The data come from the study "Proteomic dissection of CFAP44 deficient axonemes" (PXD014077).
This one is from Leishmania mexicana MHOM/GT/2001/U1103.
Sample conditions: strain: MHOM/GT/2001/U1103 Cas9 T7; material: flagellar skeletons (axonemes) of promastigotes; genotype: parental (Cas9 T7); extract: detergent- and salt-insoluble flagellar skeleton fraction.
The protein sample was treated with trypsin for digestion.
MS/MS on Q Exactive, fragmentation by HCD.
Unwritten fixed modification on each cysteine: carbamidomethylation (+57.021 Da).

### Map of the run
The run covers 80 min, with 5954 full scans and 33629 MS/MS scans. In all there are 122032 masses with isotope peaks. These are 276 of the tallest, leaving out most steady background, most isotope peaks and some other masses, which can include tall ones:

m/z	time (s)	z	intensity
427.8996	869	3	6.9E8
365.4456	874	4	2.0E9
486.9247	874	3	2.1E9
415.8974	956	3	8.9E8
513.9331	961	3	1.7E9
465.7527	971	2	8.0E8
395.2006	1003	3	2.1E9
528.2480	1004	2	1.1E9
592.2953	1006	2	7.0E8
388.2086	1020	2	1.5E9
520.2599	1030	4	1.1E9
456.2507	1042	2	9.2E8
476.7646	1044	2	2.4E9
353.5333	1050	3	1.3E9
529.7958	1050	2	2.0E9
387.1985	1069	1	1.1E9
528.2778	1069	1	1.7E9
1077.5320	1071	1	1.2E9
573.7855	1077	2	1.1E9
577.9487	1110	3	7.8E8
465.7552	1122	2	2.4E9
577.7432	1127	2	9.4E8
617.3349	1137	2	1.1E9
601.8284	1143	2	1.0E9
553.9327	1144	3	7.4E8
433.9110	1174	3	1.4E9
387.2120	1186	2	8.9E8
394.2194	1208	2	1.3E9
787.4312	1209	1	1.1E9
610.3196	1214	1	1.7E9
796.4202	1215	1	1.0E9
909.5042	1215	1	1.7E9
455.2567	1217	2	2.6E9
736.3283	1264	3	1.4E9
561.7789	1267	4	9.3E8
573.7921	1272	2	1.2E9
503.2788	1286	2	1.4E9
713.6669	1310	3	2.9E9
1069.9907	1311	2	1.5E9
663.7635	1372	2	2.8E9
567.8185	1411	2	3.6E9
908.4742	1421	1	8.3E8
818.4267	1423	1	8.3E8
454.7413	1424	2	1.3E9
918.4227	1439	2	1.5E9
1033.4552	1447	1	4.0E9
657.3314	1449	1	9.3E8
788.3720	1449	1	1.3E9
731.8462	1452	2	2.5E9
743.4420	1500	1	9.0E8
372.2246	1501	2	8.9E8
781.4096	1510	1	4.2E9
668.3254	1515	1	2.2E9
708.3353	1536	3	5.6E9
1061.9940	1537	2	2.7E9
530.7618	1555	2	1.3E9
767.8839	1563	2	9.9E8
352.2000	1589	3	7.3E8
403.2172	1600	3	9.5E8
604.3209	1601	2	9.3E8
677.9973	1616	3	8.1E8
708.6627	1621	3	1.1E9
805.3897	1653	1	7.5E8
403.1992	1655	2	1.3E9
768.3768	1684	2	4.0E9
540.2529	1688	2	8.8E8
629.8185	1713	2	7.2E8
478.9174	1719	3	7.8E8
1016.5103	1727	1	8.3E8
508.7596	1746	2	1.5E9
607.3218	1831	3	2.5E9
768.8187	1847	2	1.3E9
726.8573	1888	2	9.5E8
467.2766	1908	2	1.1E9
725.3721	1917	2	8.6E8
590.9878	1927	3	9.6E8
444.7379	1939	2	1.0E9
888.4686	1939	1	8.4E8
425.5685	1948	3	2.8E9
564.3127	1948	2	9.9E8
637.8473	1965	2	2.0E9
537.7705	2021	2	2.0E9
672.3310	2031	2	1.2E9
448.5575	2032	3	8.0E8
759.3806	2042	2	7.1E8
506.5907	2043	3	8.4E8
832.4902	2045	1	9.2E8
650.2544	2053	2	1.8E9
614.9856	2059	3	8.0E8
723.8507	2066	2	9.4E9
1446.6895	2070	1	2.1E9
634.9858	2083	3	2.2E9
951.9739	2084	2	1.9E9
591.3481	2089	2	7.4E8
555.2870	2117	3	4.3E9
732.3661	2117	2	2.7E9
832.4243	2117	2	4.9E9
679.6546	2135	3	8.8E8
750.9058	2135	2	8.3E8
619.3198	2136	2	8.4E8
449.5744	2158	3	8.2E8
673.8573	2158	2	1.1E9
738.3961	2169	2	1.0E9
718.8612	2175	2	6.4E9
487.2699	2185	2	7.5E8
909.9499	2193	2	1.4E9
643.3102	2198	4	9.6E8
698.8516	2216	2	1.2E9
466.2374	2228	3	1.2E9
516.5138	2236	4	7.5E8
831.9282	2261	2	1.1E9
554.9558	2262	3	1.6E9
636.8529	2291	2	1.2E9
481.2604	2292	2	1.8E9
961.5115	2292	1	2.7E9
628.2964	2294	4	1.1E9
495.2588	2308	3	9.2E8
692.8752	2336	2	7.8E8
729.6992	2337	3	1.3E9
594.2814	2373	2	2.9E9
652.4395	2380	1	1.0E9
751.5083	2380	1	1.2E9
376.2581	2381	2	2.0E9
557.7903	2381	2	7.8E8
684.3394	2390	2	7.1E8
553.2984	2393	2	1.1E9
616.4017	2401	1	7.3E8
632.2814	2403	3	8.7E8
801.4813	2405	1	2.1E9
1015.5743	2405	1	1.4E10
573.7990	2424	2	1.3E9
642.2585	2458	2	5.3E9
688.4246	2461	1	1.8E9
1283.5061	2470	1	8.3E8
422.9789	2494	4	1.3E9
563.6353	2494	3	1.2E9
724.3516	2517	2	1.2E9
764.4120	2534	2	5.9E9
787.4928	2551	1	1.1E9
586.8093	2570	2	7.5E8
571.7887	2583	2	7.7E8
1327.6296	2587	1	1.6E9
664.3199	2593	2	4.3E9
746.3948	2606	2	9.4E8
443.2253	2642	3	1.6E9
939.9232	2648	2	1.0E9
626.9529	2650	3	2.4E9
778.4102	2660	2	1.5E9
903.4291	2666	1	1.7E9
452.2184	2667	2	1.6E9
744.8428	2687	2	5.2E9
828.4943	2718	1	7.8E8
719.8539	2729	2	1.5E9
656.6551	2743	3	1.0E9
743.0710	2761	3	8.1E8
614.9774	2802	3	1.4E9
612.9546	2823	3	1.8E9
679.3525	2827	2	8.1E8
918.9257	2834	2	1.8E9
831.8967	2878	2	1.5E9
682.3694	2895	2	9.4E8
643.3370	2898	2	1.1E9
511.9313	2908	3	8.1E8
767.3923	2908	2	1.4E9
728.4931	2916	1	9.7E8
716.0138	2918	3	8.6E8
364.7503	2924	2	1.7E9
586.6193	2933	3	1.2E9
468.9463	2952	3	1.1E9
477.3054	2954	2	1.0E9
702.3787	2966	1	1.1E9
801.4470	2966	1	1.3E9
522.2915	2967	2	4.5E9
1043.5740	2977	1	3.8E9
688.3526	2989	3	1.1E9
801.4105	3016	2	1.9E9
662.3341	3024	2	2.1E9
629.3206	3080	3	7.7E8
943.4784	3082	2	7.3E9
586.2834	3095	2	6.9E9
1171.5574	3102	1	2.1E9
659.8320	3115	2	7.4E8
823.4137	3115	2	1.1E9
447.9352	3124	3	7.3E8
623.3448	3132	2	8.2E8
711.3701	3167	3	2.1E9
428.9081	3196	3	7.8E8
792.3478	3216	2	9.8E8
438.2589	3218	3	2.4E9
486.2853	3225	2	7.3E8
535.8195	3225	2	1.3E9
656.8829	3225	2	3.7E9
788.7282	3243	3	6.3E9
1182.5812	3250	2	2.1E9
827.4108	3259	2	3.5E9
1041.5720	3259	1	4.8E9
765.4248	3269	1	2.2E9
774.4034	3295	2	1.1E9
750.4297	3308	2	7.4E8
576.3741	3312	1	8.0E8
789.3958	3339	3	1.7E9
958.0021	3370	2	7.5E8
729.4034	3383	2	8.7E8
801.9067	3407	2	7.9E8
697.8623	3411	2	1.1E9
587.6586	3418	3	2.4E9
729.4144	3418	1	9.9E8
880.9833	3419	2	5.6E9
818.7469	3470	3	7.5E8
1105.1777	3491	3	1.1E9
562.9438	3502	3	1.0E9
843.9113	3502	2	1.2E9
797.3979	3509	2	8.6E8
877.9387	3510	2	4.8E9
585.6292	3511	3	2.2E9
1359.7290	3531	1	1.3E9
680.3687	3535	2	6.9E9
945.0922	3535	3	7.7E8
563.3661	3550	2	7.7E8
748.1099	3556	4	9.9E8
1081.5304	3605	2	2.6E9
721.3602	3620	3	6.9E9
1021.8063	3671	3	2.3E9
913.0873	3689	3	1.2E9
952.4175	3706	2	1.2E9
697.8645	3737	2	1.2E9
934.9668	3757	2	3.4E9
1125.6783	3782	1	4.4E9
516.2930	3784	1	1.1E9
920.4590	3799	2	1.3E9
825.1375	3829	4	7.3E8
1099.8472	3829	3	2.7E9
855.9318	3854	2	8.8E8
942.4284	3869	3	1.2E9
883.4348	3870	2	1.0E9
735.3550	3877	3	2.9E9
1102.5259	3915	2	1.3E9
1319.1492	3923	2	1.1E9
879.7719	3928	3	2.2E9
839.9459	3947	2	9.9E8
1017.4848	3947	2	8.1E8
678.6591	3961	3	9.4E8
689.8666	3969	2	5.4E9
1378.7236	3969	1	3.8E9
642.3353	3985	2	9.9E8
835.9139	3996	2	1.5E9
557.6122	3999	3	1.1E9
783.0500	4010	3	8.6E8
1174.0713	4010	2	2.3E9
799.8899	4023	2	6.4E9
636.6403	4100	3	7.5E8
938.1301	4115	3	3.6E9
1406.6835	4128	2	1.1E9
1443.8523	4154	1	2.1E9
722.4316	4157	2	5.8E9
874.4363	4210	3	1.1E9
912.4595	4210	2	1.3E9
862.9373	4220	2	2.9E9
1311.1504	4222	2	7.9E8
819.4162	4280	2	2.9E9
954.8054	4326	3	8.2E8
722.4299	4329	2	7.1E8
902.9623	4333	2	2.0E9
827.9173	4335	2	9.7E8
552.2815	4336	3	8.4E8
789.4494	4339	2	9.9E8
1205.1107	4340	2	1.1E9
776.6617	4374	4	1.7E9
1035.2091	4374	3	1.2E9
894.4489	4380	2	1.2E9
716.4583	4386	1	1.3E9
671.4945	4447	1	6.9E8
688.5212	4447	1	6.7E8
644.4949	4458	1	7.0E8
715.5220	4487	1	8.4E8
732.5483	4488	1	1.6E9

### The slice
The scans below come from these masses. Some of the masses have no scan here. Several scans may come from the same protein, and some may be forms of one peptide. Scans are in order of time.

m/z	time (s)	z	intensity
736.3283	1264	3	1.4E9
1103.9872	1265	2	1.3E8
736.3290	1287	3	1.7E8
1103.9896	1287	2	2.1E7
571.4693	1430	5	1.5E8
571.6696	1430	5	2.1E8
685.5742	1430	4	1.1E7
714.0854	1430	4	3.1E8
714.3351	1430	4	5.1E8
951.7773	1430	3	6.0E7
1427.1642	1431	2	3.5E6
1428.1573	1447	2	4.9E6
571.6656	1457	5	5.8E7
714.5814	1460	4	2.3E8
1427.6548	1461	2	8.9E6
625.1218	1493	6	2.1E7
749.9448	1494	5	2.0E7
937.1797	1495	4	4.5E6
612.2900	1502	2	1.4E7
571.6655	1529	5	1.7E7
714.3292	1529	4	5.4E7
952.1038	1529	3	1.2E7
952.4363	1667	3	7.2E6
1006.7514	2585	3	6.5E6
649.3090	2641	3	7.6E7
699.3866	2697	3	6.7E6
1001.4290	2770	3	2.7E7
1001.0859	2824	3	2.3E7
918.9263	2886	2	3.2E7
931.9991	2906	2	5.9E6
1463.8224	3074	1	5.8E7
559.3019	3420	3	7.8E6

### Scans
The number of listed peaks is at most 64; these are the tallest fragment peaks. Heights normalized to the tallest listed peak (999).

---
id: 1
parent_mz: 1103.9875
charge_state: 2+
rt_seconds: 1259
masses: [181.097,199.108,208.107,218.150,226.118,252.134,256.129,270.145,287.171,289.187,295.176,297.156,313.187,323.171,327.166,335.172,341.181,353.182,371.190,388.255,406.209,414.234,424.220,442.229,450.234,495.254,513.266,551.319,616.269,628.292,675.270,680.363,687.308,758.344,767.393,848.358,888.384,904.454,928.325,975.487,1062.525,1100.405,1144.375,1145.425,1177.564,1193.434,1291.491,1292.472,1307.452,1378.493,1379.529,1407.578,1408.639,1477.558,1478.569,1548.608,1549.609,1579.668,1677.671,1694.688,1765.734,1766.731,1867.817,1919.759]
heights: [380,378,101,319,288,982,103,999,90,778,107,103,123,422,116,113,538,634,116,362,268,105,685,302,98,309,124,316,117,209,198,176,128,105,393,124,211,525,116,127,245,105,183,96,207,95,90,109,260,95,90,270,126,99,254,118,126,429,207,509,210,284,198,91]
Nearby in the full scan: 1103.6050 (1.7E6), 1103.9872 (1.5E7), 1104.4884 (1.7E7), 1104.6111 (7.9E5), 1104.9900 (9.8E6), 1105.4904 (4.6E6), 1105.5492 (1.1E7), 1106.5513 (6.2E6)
Ranking:
* APTATAN[+0.9840]GDCANSAHSEYVAAK 0.98
Labelled peaks:
mz,ion
181.097,int. PT-H2O
199.108,int. PT
218.150,y2
252.134,b3-H2O
270.145,b3
289.187,y3
313.187,a4
323.171,b4-H2O
341.181,b4
371.190,int. PTAT
388.255,y4
414.234,a5
424.220,b5-H2O
442.229,b5
495.254,b6-H2O
513.266,b6
551.319,y5
628.292,b7
680.363,y6
767.393,y7
904.454,y8
975.487,y9
1062.525,y10
1579.668,y15
1677.671,y16-NH3
1765.734,y17
1766.731,y17+i

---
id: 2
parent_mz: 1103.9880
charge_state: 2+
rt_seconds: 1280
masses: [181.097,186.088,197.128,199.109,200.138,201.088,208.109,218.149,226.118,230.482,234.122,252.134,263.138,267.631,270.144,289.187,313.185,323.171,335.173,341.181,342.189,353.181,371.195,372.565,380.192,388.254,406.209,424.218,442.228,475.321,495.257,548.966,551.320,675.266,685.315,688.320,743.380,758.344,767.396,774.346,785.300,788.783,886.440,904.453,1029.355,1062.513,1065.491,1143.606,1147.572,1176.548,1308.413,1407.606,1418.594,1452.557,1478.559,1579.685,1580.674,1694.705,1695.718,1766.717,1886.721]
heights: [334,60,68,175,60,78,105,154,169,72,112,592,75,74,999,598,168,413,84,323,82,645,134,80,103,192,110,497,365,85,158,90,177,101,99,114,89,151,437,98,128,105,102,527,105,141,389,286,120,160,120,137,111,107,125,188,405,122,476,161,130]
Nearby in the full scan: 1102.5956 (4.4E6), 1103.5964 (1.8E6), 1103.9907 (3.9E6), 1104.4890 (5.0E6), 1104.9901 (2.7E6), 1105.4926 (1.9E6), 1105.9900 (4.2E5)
The same precursor as scan 1 and at about the same time. The peaks in common include that scan's y2, y3, y4, y5, y7, y8, y10 and y15.
Ranking:
* APTATAN[+0.9840]GDCANSAHSEYVAAK 0.90
Labelled peaks:
mz,ion
181.097,int. PT-H2O
186.088,int. AN
199.109,int. PT
200.138,y2-H2O
218.149,y2
252.134,b3-H2O
263.138,int. YV
270.144,b3
289.187,y3
313.185,a4
323.171,b4-H2O
341.181,b4
388.254,y4
424.218,b5-H2O
442.228,b5
495.257,b6-H2O
551.320,y5
685.315,b8
767.396,y7
886.440,y8-H2O
904.453,y8
1062.513,y10
1176.548,y11
1579.685,y15
1694.705,y16

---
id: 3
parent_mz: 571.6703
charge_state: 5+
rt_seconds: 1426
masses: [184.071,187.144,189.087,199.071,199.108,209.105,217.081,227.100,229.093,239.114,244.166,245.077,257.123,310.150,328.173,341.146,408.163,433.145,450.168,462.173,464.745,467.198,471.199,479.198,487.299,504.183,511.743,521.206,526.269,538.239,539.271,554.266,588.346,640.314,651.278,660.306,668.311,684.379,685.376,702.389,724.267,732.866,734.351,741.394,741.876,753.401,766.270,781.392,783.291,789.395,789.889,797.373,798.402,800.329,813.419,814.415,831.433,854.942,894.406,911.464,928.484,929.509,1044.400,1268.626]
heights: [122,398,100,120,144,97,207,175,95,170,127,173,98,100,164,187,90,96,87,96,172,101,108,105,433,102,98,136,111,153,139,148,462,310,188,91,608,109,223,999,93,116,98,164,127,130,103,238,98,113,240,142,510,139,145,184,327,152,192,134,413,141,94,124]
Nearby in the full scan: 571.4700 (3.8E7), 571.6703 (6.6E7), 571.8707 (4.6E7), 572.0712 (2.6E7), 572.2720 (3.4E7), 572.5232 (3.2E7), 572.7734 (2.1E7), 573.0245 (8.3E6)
Ranking:
* NNTHAFDEDTLNGRPNEPENTSRPK selected as M+1 0.99
Labelled peaks:
mz,ion
189.087,int. TS
199.071,int. DT-H2O
199.108,int. EP-CO
209.105,int. HA
217.081,int. DT
227.100,int. EP
229.093,b2
239.114,int. TH
244.166,y2
245.077,int. DE
310.150,int. THA
328.173,int. NGR
341.146,int. PNE
450.168,b4-NH3
464.745,y8²⁺
467.198,b4
471.199,int. HAFD
487.299,y4
521.206,b5-NH3
538.239,b5
588.346,y5
684.379,y6-H2O
685.376,y6-H2O+i
702.389,y6
732.866,y13-NH3²⁺
789.395,y14-H2O²⁺
789.889,y14-NH3²⁺
798.402,y14²⁺
800.329,b7
813.419,y7-H2O
814.415,y7-H2O+i
831.433,y7
854.942,y15²⁺
911.464,y8-NH3
928.484,y8
1044.400,b9
1268.626,y11

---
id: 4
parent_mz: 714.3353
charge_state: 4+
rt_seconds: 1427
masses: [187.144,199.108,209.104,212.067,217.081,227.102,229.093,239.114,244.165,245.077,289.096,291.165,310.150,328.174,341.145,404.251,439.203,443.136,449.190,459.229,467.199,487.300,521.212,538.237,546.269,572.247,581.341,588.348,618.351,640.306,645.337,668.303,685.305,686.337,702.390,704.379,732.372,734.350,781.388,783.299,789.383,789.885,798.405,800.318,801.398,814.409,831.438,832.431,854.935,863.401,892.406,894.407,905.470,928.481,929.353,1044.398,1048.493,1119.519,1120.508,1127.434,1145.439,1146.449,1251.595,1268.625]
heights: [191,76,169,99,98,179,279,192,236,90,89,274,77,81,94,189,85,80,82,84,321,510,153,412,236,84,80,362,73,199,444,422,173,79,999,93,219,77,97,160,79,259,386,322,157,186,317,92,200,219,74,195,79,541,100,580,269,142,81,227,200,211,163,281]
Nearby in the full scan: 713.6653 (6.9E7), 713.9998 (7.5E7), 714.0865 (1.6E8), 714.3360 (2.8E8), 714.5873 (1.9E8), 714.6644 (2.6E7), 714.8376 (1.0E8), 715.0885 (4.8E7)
Ranking:
* NNTHAFDEDTLNGRPNEPENTSRPK selected as M+1 0.99
Labelled peaks:
mz,ion
199.108,int. EP-CO
209.104,int. HA
212.067,b2-NH3
217.081,int. DT
227.102,int. EP
229.093,b2
239.114,int. TH
244.165,y2
245.077,int. DE
310.150,int. THA
328.174,int. NGR
341.145,int. PNE
439.203,a4
449.190,b4-H2O
459.229,int. NTSR
467.199,b4
487.300,y4
521.212,b5-NH3
538.237,b5
588.348,y5
685.305,b6
702.390,y6
732.372,y13-H2O²⁺
783.299,b7-NH3
789.383,y14-H2O²⁺
789.885,y14-NH3²⁺
798.405,y14²⁺
800.318,b7
814.409,y7-NH3
831.438,y7
854.935,y15²⁺
905.470,y16²⁺
928.481,y8
1044.398,b9
1127.434,b10-H2O
1145.439,b10
1146.449,b10+i
1251.595,y11-NH3
1268.625,y11

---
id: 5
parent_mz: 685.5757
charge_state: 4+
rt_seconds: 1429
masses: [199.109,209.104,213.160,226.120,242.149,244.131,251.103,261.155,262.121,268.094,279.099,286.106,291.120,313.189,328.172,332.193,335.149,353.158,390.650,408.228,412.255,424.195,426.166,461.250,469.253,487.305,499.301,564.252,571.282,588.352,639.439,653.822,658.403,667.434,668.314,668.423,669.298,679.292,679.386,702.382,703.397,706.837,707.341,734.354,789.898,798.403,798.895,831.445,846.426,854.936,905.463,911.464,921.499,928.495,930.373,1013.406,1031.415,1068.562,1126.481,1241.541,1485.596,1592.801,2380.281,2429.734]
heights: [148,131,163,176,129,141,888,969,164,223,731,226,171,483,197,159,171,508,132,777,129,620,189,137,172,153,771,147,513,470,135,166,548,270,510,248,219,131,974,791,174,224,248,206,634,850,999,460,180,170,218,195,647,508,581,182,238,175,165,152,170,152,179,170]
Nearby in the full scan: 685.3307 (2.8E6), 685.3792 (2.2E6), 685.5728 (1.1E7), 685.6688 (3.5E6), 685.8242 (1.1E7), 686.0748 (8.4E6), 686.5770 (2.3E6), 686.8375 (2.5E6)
Ranking:
* NTHAFDEDTLNGRPNEPENTSRPK 0.90
Labelled peaks:
mz,ion
335.149,b3-H2O
353.158,b3
424.195,b4
487.305,y4
588.352,y5
702.382,y6
789.898,y14-NH3²⁺
798.403,y14²⁺
831.445,y7
846.426,y15-NH3²⁺
854.936,y15²⁺
905.463,y16²⁺
911.464,y8-NH3
928.495,y8
930.373,b8
1013.406,b9-H2O
1031.415,b9
1126.481,b10-H2O

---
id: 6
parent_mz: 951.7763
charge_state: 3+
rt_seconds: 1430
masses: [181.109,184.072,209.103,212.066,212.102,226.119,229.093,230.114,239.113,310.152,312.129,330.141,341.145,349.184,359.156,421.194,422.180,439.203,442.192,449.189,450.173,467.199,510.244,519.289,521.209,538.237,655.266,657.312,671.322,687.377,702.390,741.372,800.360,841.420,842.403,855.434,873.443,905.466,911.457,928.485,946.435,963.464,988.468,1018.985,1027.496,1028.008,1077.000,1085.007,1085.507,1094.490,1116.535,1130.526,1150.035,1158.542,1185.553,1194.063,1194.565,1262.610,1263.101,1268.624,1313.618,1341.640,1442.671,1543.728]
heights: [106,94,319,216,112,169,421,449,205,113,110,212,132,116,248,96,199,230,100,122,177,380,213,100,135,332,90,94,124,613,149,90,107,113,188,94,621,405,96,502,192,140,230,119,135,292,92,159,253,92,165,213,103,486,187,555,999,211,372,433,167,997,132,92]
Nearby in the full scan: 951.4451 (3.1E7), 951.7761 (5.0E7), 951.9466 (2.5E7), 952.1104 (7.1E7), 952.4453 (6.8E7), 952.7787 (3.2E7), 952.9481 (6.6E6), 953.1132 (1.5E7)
Against scan 5, the neutral mass is about 114.03 Da heavier. The two peak together, so the shorter may have broken off the longer in the ion source. The peaks in common include scan 5's y6, y8 and y16²⁺. Moved by the same mass: that scan's b3 to 467.199 (b4 here), b4 to 538.237 (b5 here).
Ranking:
* NNTHAFDEDTLNGRPNEPENTSRPK 0.90
Labelled peaks:
mz,ion
212.066,b2-NH3
229.093,b2
310.152,int. THA
312.129,b3-H2O
330.141,b3
341.145,int. PNE
439.203,a4
442.192,int. PENT
449.189,b4-H2O
450.173,b4-NH3
467.199,b4
510.244,a5
521.209,b5-NH3
538.237,b5
702.390,y6
741.372,y13²⁺
905.466,y16²⁺
911.457,y8-NH3
928.485,y8
1018.985,y18-NH3²⁺
1027.496,y18²⁺
1085.007,y19²⁺
1085.507,y19²⁺+i
1150.035,y20-NH3²⁺
1158.542,y20²⁺
1185.553,y21-NH3²⁺
1194.063,y21²⁺
1194.565,y21²⁺+i
1268.624,y11

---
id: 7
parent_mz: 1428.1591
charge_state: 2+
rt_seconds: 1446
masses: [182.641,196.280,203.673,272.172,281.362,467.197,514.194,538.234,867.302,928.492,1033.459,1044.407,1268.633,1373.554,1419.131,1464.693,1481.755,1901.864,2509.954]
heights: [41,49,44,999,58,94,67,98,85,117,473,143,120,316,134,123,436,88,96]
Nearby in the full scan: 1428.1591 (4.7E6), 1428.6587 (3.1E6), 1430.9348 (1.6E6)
Ranking:
* NNTHAFDEDTLN[+0.9840]GRPNEPENTSRPK selected as M+1 0.90
Labelled peaks:
mz,ion
467.197,b4
538.234,b5
928.492,y8
1044.407,b9
1268.633,y11
1373.554,b12
1419.131,precursor-NH3²⁺
1481.755,y13

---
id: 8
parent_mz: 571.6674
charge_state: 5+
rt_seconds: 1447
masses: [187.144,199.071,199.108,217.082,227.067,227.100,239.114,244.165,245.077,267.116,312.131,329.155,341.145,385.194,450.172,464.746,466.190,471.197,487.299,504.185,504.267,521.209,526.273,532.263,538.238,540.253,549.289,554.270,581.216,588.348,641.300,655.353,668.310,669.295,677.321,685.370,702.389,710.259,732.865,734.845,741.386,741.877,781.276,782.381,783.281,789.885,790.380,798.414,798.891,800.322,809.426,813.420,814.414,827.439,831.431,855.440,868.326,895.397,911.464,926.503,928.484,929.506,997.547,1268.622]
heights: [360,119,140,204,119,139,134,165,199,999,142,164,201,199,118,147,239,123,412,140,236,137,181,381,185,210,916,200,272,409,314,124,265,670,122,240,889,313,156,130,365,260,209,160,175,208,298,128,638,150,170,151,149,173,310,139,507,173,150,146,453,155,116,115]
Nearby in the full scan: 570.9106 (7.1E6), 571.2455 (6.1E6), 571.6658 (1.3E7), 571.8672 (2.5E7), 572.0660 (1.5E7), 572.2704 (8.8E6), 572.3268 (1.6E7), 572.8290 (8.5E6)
Against scan 6, this peptide measures about 0.99 Da heavier. Shared peaks include scan 6's b5, y6, y8 and y11.
Ranking:
* NNTHAFDEDTLN[+0.9840]GRPNEPENTSRPK 0.98
Labelled peaks:
mz,ion
244.165,y2
312.131,b3-H2O
329.155,int. N[+0.9840]GR
341.145,int. PNE
450.172,b4-NH3
464.746,y8²⁺
471.197,int. HAFD
487.299,y4
521.209,b5-NH3
538.238,b5
588.348,y5
685.370,y6-NH3
702.389,y6
732.865,y13-NH3²⁺
789.885,y14-H2O²⁺
790.380,y14-NH3²⁺
798.891,y14²⁺
813.420,y7-H2O
814.414,y7-NH3
831.431,y7
855.440,y15²⁺
911.464,y8-NH3
928.484,y8
1268.622,y11

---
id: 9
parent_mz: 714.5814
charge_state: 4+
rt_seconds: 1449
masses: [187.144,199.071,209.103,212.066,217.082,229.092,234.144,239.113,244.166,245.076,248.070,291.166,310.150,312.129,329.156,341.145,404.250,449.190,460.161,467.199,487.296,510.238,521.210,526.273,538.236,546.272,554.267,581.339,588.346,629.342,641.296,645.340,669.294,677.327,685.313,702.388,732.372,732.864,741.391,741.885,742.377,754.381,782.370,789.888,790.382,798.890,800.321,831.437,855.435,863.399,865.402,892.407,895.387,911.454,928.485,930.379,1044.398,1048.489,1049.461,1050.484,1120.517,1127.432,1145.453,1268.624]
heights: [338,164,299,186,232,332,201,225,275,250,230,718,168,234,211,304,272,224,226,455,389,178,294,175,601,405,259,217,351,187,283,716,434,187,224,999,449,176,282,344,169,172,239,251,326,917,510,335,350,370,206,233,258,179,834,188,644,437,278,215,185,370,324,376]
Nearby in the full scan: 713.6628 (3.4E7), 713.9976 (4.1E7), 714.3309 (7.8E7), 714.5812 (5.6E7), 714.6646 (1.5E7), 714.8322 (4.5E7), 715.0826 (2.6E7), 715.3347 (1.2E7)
Ranking:
* NNTHAFDEDTLN[+0.9840]GRPNEPENTSRPK selected as M+1 0.85
* NNTHAFDEDTLNGRPN[+0.9840]EPENTSRPK selected as M+1 0.05
Labelled peaks for the first candidate:
mz,ion
199.071,int. DT-H2O
209.103,int. HA
212.066,b2-NH3
217.082,int. DT
229.092,b2
239.113,int. TH
244.166,y2
245.076,int. DE
310.150,int. THA
312.129,b3-H2O
329.156,int. N[+0.9840]GR
341.145,int. PNE
449.190,b4-H2O
467.199,b4
487.296,y4
521.210,b5-NH3
538.236,b5
588.346,y5
685.313,b6
702.388,y6
732.372,y13-H2O²⁺
732.864,y13-NH3²⁺
789.888,y14-H2O²⁺
790.382,y14-NH3²⁺
798.890,y14²⁺
800.321,b7
831.437,y7
855.435,y15²⁺
911.454,y8-NH3
928.485,y8
1044.398,b9
1127.432,b10-H2O
1145.453,b10
1268.624,y11

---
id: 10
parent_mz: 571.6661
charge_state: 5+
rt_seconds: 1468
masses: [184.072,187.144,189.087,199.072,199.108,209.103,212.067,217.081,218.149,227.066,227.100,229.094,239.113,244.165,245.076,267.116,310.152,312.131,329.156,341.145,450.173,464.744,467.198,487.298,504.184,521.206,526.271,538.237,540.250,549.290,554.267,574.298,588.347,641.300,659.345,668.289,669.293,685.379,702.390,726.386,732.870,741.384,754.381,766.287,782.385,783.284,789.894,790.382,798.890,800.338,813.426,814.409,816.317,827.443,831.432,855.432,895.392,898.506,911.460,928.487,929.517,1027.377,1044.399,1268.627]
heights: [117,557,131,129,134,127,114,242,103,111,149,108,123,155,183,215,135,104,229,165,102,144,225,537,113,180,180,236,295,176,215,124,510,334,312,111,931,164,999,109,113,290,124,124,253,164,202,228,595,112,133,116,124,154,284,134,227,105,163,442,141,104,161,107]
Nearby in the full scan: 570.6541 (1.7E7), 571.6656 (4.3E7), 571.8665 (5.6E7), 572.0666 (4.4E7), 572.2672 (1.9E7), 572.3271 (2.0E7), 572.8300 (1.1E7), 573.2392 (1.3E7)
The same precursor as scan 8 and at about the same time. Shared peaks include that scan's y5, y6, y7, y8, y8²⁺, y11, y14²⁺ and y15²⁺.
Ranking:
* NNTHAFDEDTLN[+0.9840]GRPNEPENTSRPK 0.90
Labelled peaks:
mz,ion
189.087,int. TS
199.072,int. DT-H2O
209.103,int. HA
212.067,b2-NH3
217.081,int. DT
227.066,int. DE-H2O
229.094,b2
239.113,int. TH
244.165,y2
245.076,int. DE
310.152,int. THA
312.131,b3-H2O
329.156,int. N[+0.9840]GR
341.145,int. PNE
450.173,b4-NH3
464.744,y8²⁺
467.198,b4
487.298,y4
521.206,b5-NH3
538.237,b5
588.347,y5
668.289,b6-NH3
702.390,y6
732.870,y13-NH3²⁺
741.384,y13²⁺
789.894,y14-H2O²⁺
790.382,y14-NH3²⁺
798.890,y14²⁺
800.338,b7
813.426,y7-H2O
814.409,y7-NH3
831.432,y7
855.432,y15²⁺
911.460,y8-NH3
928.487,y8
1027.377,b9-NH3
1044.399,b9
1268.627,y11

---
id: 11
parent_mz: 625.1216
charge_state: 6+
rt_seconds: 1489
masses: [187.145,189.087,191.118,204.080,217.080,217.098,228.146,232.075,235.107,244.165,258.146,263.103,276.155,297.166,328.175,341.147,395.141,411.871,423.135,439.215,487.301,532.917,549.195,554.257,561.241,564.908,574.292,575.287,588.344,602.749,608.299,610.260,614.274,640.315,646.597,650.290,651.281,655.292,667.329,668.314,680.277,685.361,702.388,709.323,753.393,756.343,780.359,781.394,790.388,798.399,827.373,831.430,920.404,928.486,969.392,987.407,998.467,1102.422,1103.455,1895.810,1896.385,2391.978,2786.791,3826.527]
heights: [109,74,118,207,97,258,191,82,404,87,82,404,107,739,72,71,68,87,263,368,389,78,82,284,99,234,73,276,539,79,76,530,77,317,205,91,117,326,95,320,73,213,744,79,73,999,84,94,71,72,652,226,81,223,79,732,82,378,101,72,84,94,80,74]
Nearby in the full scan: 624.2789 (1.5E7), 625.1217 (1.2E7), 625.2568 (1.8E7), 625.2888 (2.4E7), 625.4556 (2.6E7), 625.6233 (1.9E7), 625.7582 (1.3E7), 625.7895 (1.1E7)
Against scan 5, this peptide measures about 1006.41 Da heavier. Shared peaks include scan 5's y4, y5, y6, y7, y8 and y14²⁺.
Ranking:
* RAS[+79.9663]PMNRNNTHAFDEDTLNGRPNEPENTSRPK 0.90
Labelled peaks:
mz,ion
228.146,b2
244.165,y2
297.166,b3-H3PO4
328.175,int. NGR
341.147,int. PNE
395.141,b3
487.301,y4
561.241,b9²⁺
564.908,b14³⁺
588.344,y5
602.749,b10-H2O²⁺
685.361,y6-NH3
702.388,y6
798.399,y14²⁺
831.430,y7
928.486,y8
1103.455,b9-H2O

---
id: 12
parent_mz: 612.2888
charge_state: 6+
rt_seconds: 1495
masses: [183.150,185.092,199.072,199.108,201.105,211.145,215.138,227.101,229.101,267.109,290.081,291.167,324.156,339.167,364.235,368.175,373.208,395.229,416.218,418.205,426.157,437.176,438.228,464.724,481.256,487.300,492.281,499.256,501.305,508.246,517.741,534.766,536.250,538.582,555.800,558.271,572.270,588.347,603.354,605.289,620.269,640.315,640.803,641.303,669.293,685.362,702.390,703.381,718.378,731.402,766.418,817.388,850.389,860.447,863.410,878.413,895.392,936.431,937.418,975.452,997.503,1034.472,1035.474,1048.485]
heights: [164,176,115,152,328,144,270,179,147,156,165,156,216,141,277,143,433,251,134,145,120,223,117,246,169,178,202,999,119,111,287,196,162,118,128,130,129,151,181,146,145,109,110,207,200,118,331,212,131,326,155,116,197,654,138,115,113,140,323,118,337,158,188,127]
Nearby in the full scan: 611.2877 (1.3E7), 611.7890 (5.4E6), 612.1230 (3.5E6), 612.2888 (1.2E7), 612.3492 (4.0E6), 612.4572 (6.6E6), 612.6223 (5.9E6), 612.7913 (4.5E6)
Ranking:
* RASPMNRN[+0.9840]NTHAFDEDTLNGRPNEPENTSRPK selected as M+2 0.40
* RASPMN[+0.9840]RNNTHAFDEDTLNGRPNEPENTSRPK selected as M+2 0.20
* RASPMNRNN[+0.9840]THAFDEDTLNGRPNEPENTSRPK selected as M+2 0.15
* RASPMNRNNTHAFDEDTLN[+0.9840]GRPNEPENTSRPK selected as M+2 0.05
Labelled peaks for the first candidate:
mz,ion
416.218,y7²⁺
464.724,b8²⁺
487.300,y4
538.582,b14³⁺
572.270,b10²⁺
588.347,y5
640.803,b11²⁺
641.303,b11²⁺+i
685.362,y6-NH3
702.390,y6

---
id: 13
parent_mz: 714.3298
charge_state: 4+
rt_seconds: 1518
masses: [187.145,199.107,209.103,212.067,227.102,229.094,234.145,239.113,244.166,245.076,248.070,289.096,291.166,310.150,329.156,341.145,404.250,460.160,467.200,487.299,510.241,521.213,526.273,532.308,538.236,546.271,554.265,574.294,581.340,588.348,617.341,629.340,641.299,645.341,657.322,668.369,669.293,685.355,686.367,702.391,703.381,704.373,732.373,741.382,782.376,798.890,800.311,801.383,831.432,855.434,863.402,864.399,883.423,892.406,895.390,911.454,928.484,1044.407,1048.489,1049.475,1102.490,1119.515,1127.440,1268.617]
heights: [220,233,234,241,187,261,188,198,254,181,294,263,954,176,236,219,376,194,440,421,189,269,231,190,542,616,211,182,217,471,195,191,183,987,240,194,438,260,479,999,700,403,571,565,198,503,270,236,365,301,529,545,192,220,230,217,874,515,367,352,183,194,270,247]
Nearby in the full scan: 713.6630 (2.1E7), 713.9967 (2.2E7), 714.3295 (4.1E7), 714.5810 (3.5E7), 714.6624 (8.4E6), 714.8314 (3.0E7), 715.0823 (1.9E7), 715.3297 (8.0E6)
The same neutral mass as scan 10, at another charge. Shared peaks include that scan's y5, y6, y7, y8, y11, y13²⁺, y14²⁺ and y15²⁺.
Ranking:
* NNTHAFDEDTLN[+0.9840]GRPNEPENTSRPK 0.95
Labelled peaks:
mz,ion
212.067,b2-NH3
229.094,b2
244.166,y2
310.150,int. THA
329.156,int. N[+0.9840]GR
341.145,int. PNE
467.200,b4
487.299,y4
510.241,a5
521.213,b5-NH3
538.236,b5
588.348,y5
702.391,y6
732.373,y13-H2O²⁺
741.382,y13²⁺
798.890,y14²⁺
831.432,y7
855.434,y15²⁺
911.454,y8-NH3
928.484,y8
1044.407,b9
1127.440,b10-H2O
1268.617,y11

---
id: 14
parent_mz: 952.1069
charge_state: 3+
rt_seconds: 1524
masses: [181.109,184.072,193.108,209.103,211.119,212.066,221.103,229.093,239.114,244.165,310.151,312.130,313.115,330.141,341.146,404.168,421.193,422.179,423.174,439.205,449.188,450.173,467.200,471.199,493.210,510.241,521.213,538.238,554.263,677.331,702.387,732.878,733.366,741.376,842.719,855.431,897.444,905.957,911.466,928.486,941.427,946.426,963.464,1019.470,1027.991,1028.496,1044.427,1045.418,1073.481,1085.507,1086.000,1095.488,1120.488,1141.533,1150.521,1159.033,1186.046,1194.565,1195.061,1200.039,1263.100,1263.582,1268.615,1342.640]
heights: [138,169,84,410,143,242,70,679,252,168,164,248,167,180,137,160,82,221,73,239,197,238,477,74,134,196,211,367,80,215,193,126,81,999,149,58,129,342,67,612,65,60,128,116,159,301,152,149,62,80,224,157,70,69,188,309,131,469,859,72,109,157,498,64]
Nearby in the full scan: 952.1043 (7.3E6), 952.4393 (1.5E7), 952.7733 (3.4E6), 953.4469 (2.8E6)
The same neutral mass as scan 8, at another charge. Shared peaks include scan 8's b5, y2, y6, y8, y11 and y15²⁺.
Ranking:
* NNTHAFDEDTLN[+0.9840]GRPNEPENTSRPK 0.98
Labelled peaks:
mz,ion
181.109,int. HA-CO
209.103,int. HA
211.119,int. TH-CO
212.066,b2-NH3
221.103,int. TH-H2O
229.093,b2
239.114,int. TH
244.165,y2
310.151,int. THA
312.130,b3-H2O
313.115,b3-NH3
330.141,b3
341.146,int. PNE
439.205,a4
449.188,b4-H2O
450.173,b4-NH3
467.200,b4
471.199,int. HAFD
510.241,a5
521.213,b5-NH3
538.238,b5
702.387,y6
741.376,y13²⁺
855.431,y15²⁺
897.444,y16-NH3²⁺
905.957,y16²⁺
911.466,y8-NH3
928.486,y8
946.426,precursor-NH3³⁺
963.464,y17²⁺
1019.470,y18-NH3²⁺
1027.991,y18²⁺
1028.496,y18²⁺+i
1085.507,y19²⁺
1150.521,y20-NH3²⁺
1159.033,y20²⁺
1186.046,y21-NH3²⁺
1194.565,y21²⁺
1195.061,y21²⁺+i
1263.100,y22²⁺
1268.615,y11

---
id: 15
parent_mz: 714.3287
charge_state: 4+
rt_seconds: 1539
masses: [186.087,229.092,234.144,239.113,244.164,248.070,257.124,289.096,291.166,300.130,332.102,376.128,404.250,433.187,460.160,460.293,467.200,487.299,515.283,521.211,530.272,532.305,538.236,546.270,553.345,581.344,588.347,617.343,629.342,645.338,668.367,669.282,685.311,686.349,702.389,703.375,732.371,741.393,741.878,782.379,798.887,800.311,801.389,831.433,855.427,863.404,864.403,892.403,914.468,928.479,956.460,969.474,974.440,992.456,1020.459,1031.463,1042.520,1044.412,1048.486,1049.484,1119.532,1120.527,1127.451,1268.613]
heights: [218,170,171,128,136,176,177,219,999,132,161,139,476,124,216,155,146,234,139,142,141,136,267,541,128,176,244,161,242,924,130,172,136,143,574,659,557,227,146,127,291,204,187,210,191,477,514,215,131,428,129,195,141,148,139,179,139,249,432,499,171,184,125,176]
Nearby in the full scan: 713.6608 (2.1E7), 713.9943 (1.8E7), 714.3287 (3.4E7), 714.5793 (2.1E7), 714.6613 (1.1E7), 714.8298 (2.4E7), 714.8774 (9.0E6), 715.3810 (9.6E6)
The same precursor as scan 13 and at about the same time. A modification may sit on another residue here, which would move the fragments between the two sites. Recurring here: scan 13's y4, y5, y6, y7, y8, y11, y14²⁺ and y15²⁺.
Ranking:
* NNTHAFDEDTLNGR[+0.9840]PNEPENTSRPK 0.60
* NNTHAFDEDTLN[+0.9840]GRPNEPENTSRPK 0.20
* NNTHAFDEDTLNGRPN[+0.9840]EPENTSRPK 0.05
Labelled peaks for the first candidate:
mz,ion
229.092,b2
244.164,y2
467.200,b4
487.299,y4
521.211,b5-NH3
538.236,b5
588.347,y5
685.311,b6
702.389,y6
741.878,y13²⁺
798.887,y14²⁺
831.433,y7
855.427,y15²⁺
928.479,y8
1044.412,b9
1127.451,b10-H2O
1268.613,y11

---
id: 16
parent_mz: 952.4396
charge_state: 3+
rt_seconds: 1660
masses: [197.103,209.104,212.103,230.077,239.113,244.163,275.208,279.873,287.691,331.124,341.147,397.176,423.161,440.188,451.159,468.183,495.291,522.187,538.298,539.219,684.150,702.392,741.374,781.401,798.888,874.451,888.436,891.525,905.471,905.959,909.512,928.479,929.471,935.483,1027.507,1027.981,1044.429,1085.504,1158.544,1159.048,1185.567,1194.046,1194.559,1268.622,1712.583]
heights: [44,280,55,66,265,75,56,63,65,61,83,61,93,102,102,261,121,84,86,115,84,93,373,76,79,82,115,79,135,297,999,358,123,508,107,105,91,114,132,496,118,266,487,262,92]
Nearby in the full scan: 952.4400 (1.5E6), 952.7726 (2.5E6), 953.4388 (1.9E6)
Ranking:
* NN[+0.9840]THAFDEDTLNGRPNEPENTSRPK selected as M+1 0.60
* N[+0.9840]NTHAFDEDTLNGRPNEPENTSRPK selected as M+1 0.20
* NNTHAFDEDTLN[+0.9840]GRPNEPENTSRPK selected as M+1 0.10
Labelled peaks for the first candidate:
mz,ion
230.077,b2
244.163,y2
331.124,b3
341.147,int. PNE
440.188,a4
451.159,b4-NH3
468.183,b4
522.187,b5-NH3
539.219,b5
702.392,y6
741.374,y13²⁺
905.471,y16²⁺
928.479,y8
1027.507,y18²⁺
1158.544,y20²⁺
1159.048,y20²⁺+i
1268.622,y11

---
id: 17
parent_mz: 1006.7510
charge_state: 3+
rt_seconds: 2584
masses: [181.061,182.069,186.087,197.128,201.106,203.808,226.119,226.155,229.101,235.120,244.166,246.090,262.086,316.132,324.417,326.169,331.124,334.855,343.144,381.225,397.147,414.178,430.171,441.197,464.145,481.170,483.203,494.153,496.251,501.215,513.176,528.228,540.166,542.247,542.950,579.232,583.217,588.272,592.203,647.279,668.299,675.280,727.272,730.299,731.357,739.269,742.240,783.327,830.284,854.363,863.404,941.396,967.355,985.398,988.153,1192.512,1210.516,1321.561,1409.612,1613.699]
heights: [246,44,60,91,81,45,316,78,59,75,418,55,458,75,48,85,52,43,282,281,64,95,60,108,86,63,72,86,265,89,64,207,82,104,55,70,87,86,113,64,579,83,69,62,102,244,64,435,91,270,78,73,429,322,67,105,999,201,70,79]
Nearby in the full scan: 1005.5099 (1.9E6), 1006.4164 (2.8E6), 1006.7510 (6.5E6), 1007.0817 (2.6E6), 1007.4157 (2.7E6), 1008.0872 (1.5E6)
Ranking:
* NM[+15.9949]SDQFPVEDSPMNAQPQMAN[+0.9840]GDDHPK selected as M+1 0.90
Labelled peaks:
mz,ion
186.087,int. NA
197.128,int. PV
201.106,int. PM-CO
226.119,int. QP
226.155,y2-H2O
229.101,int. PM
235.120,int. HP
244.166,y2
246.090,int. MN
262.086,b2
316.132,int. SPM
326.169,int. PVE
331.124,int. SDQ
343.144,int. PMN
381.225,y3
414.178,int. PMNA
441.197,int. PVED
464.145,b4
496.251,y4
528.228,int. PVEDS
592.203,b5
668.299,y6
739.269,b6
783.327,y7
854.363,y8
985.398,y9
1192.512,y11-H2O
1210.516,y11
1409.612,y13

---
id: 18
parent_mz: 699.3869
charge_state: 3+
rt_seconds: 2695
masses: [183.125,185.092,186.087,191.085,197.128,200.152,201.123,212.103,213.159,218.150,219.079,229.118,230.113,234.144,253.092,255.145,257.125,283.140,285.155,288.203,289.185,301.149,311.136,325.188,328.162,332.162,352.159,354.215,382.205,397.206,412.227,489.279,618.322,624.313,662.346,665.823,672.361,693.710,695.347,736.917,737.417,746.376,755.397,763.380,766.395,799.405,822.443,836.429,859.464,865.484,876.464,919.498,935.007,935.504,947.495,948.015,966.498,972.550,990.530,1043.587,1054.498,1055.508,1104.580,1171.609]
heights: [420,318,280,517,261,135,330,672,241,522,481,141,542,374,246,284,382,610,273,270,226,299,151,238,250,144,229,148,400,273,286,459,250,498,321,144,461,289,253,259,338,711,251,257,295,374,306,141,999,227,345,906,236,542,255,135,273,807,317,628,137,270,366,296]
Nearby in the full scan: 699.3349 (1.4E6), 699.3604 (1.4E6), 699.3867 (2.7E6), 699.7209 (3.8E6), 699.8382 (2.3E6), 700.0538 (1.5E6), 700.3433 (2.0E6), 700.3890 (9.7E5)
Ranking: unidentified

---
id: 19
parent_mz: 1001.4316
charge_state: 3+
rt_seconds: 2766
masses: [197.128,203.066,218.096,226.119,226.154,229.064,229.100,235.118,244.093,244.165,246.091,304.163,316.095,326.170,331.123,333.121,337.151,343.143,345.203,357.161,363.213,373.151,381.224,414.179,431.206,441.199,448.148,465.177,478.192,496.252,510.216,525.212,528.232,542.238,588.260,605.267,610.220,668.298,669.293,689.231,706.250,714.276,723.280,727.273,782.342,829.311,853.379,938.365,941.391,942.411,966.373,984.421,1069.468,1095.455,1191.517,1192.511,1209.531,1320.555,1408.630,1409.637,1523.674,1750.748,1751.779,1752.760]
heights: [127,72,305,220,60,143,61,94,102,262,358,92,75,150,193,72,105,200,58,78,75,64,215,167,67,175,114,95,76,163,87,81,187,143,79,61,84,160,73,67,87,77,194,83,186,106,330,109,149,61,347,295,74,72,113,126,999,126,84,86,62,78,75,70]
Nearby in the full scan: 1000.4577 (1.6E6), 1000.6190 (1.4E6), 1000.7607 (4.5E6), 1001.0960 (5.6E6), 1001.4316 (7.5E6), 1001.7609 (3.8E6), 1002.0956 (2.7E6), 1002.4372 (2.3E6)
Ranking:
* NMSDQFPVEDSPMNAQPQMANGDDHPK selected as M+2 0.95
Labelled peaks:
mz,ion
197.128,int. PV
203.066,int. SD
218.096,a2
226.119,int. QP
226.154,y2-H2O
229.064,b2-NH3
229.100,int. PM
235.118,int. HP
244.093,int. DQ
244.165,y2
246.091,b2
316.095,b3-NH3
326.170,int. PVE
331.123,int. SDQ
333.121,b3
343.143,int. PMN
357.161,int. PQM
363.213,y3-H2O
381.224,y3
414.179,int. PMNA
441.199,int. PVED
448.148,b4
478.192,int. SDQF
496.252,y4
528.232,int. PVEDS
542.238,int. PMNAQ
605.267,y11²⁺
668.298,y6
669.293,y12²⁺
706.250,b6-NH3
723.280,b6
782.342,y7
853.379,y8
984.421,y9
1095.455,y10-NH3
1191.517,y11-H2O
1192.511,y11-NH3
1209.531,y11
1320.555,y12-NH3
1408.630,y13
1409.637,y13+i
1750.748,y16

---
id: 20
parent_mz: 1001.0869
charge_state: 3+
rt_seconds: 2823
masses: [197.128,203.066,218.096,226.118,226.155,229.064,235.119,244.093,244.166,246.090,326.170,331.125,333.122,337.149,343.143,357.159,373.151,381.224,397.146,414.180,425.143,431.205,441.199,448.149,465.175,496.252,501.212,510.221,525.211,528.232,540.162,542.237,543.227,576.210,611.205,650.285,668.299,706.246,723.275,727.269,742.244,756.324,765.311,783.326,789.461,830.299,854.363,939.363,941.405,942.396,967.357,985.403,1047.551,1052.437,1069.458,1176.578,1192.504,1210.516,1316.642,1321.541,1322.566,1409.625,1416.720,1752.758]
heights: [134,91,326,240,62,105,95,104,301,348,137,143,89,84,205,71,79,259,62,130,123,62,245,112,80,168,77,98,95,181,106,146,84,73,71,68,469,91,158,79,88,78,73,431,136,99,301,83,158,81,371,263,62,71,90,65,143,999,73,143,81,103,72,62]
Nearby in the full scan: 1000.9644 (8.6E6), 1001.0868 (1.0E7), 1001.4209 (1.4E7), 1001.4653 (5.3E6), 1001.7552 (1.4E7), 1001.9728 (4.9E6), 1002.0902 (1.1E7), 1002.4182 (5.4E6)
Ranking:
* NMSDQFPVEDSPMNAQPQMAN[+0.9840]GDDHPK 0.99
Labelled peaks:
mz,ion
197.128,int. PV
203.066,int. SD
218.096,a2
226.118,int. QP
226.155,y2-H2O
229.064,b2-NH3
235.119,int. HP
244.093,int. DQ
244.166,y2
246.090,b2
326.170,int. PVE
331.125,int. SDQ
333.122,b3
343.143,int. PMN
357.159,int. PQM
381.224,y3
414.180,int. PMNA
425.143,int. GDDH
441.199,int. PVED
448.149,b4
465.175,int. DDHP
496.252,y4
528.232,int. PVEDS
542.237,int. PMNAQ
576.210,b5
650.285,y6-H2O
668.299,y6
706.246,b6-NH3
723.275,b6
765.311,y7-H2O
783.326,y7
854.363,y8
985.403,y9
1192.504,y11-H2O
1210.516,y11
1321.541,y12-NH3

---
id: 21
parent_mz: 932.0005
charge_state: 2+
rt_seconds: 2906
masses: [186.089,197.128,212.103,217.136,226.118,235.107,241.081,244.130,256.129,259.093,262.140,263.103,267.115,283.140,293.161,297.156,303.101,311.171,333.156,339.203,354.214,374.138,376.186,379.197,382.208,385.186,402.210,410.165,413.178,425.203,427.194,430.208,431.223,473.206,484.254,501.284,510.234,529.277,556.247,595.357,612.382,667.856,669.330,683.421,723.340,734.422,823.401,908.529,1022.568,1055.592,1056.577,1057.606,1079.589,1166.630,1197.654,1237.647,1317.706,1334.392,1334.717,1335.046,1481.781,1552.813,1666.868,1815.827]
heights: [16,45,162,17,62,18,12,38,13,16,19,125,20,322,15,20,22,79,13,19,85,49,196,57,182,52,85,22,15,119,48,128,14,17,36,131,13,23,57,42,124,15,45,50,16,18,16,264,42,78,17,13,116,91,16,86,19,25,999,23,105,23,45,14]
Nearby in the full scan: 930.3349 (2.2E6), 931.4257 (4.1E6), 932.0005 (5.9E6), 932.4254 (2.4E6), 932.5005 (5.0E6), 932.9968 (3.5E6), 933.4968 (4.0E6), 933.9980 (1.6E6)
Ranking:
* VPNAFPASGNPQAPLQVR 0.99
Labelled peaks:
mz,ion
186.089,int. NA
197.128,b2
212.103,int. PN
226.118,int. PQ
256.129,int. PAS
283.140,int. PNA
293.161,b3-H2O
297.156,int. PQA
311.171,b3
333.156,int. NAF
339.203,int. PLQ
354.214,a4
382.208,b4
427.194,int. PASGN
430.208,int. PNAF
501.284,a5
529.277,b5
595.357,y5-NH3
612.382,y5
667.856,y13²⁺
683.421,y6
823.401,b9-H2O
908.529,y8
1022.568,y9
1079.589,y10
1166.630,y11
1237.647,y12
1317.706,y13-NH3
1334.717,y13
1481.781,y14
1552.813,y15
1666.868,y16

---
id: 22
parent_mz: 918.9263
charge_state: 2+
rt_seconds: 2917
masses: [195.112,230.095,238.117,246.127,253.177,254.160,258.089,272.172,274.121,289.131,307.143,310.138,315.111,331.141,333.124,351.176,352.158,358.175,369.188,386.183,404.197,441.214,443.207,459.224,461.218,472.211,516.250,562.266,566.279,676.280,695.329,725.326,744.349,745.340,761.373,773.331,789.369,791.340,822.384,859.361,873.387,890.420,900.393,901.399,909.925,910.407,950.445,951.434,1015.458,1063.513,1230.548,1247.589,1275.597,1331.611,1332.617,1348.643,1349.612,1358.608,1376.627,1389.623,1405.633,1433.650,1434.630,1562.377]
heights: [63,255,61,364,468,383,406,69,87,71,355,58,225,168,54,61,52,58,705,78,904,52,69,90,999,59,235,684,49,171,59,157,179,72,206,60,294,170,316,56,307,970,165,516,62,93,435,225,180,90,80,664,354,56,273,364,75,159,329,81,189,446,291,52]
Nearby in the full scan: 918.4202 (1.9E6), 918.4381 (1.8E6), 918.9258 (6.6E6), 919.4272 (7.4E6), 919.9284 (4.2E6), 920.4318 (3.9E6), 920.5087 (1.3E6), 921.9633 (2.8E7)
Ranking: unidentified

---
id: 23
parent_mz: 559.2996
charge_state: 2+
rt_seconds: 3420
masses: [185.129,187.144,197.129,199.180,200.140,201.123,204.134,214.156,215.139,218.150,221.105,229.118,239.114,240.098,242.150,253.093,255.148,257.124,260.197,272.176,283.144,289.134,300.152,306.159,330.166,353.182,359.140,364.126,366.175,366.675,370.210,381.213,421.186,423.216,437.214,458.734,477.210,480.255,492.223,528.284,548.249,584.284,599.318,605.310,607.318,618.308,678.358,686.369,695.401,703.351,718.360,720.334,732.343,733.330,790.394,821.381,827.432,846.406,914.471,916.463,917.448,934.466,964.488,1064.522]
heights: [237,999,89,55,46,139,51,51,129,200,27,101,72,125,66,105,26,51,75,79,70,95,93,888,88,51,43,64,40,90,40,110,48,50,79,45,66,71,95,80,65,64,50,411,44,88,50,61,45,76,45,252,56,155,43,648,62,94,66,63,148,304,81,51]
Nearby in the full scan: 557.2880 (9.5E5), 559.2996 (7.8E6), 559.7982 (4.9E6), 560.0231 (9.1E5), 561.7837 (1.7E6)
Ranking: no confident match

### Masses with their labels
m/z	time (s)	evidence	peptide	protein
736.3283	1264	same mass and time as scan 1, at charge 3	APTATAN[+0.9840]GDCANSAHSEYVAAK	Uncharacterized protein (E9B483)
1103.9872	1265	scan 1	APTATAN[+0.9840]GDCANSAHSEYVAAK	Uncharacterized protein (E9B483)
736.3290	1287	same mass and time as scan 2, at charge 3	APTATAN[+0.9840]GDCANSAHSEYVAAK	Uncharacterized protein (E9B483)
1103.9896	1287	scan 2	APTATAN[+0.9840]GDCANSAHSEYVAAK	Uncharacterized protein (E9B483)
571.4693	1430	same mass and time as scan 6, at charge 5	NNTHAFDEDTLNGRPNEPENTSRPK	Uncharacterized protein (E9B483)
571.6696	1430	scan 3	NNTHAFDEDTLNGRPNEPENTSRPK selected as M+1	Uncharacterized protein (E9B483)
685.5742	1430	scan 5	NTHAFDEDTLNGRPNEPENTSRPK	Uncharacterized protein (E9B483)
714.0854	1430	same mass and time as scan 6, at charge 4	NNTHAFDEDTLNGRPNEPENTSRPK	Uncharacterized protein (E9B483)
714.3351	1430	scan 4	NNTHAFDEDTLNGRPNEPENTSRPK selected as M+1	Uncharacterized protein (E9B483)
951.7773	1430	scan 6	NNTHAFDEDTLNGRPNEPENTSRPK	Uncharacterized protein (E9B483)
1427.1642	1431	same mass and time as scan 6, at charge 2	NNTHAFDEDTLNGRPNEPENTSRPK	Uncharacterized protein (E9B483)
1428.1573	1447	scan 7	NNTHAFDEDTLN[+0.9840]GRPNEPENTSRPK selected as M+1	Uncharacterized protein (E9B483)
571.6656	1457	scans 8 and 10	NNTHAFDEDTLN[+0.9840]GRPNEPENTSRPK	Uncharacterized protein (E9B483)
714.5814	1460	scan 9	NNTHAFDEDTLN[+0.9840]GRPNEPENTSRPK selected as M+1	Uncharacterized protein (E9B483)
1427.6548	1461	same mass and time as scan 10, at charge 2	NNTHAFDEDTLN[+0.9840]GRPNEPENTSRPK	Uncharacterized protein (E9B483)
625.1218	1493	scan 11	RAS[+79.9663]PMNRNNTHAFDEDTLNGRPNEPENTSRPK	Uncharacterized protein (E9B483)
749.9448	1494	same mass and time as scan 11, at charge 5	RAS[+79.9663]PMNRNNTHAFDEDTLNGRPNEPENTSRPK	Uncharacterized protein (E9B483)
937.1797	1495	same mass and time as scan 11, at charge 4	RAS[+79.9663]PMNRNNTHAFDEDTLNGRPNEPENTSRPK	Uncharacterized protein (E9B483)
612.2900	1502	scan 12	RASPMNRN[+0.9840]NTHAFDEDTLNGRPNEPENTSRPK selected as M+2 (only a guess)	Uncharacterized protein (E9B483), if the peptide is right
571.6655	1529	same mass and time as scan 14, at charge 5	NNTHAFDEDTLN[+0.9840]GRPNEPENTSRPK	Uncharacterized protein (E9B483)
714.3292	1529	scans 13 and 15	NNTHAFDEDTLN[+0.9840]GRPNEPENTSRPK	Uncharacterized protein (E9B483)
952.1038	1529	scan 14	NNTHAFDEDTLN[+0.9840]GRPNEPENTSRPK	Uncharacterized protein (E9B483)
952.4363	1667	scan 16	NN[+0.9840]THAFDEDTLNGRPNEPENTSRPK selected as M+1 (uncertain)	Uncharacterized protein (E9B483)
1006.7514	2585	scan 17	NM[+15.9949]SDQFPVEDSPMNAQPQMAN[+0.9840]GDDHPK selected as M+1	Uncharacterized protein (E9B483)
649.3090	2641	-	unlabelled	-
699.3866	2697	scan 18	unlabelled	-
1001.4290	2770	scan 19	NMSDQFPVEDSPMNAQPQMANGDDHPK selected as M+2	Uncharacterized protein (E9B483)
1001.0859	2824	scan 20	NMSDQFPVEDSPMNAQPQMAN[+0.9840]GDDHPK	Uncharacterized protein (E9B483)
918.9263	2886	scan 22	unlabelled	-
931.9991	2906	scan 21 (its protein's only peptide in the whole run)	VPNAFPASGNPQAPLQVR	HECT-type E3 ubiquitin transferase (E9B2N4) (rests on one peptide)
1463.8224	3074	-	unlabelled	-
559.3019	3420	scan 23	unlabelled	-

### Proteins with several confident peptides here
- Scans 1, 2, 3, 4, 5, 6, 7, 8, 9, 10, 11, 13, 14, 15, 16, 17, 19 and 20: 5 peptides of Uncharacterized protein (LMXM_32_2440, E9B483). These scans cover residues 3-83 of its 502 residues. Scan 12 may belong here too.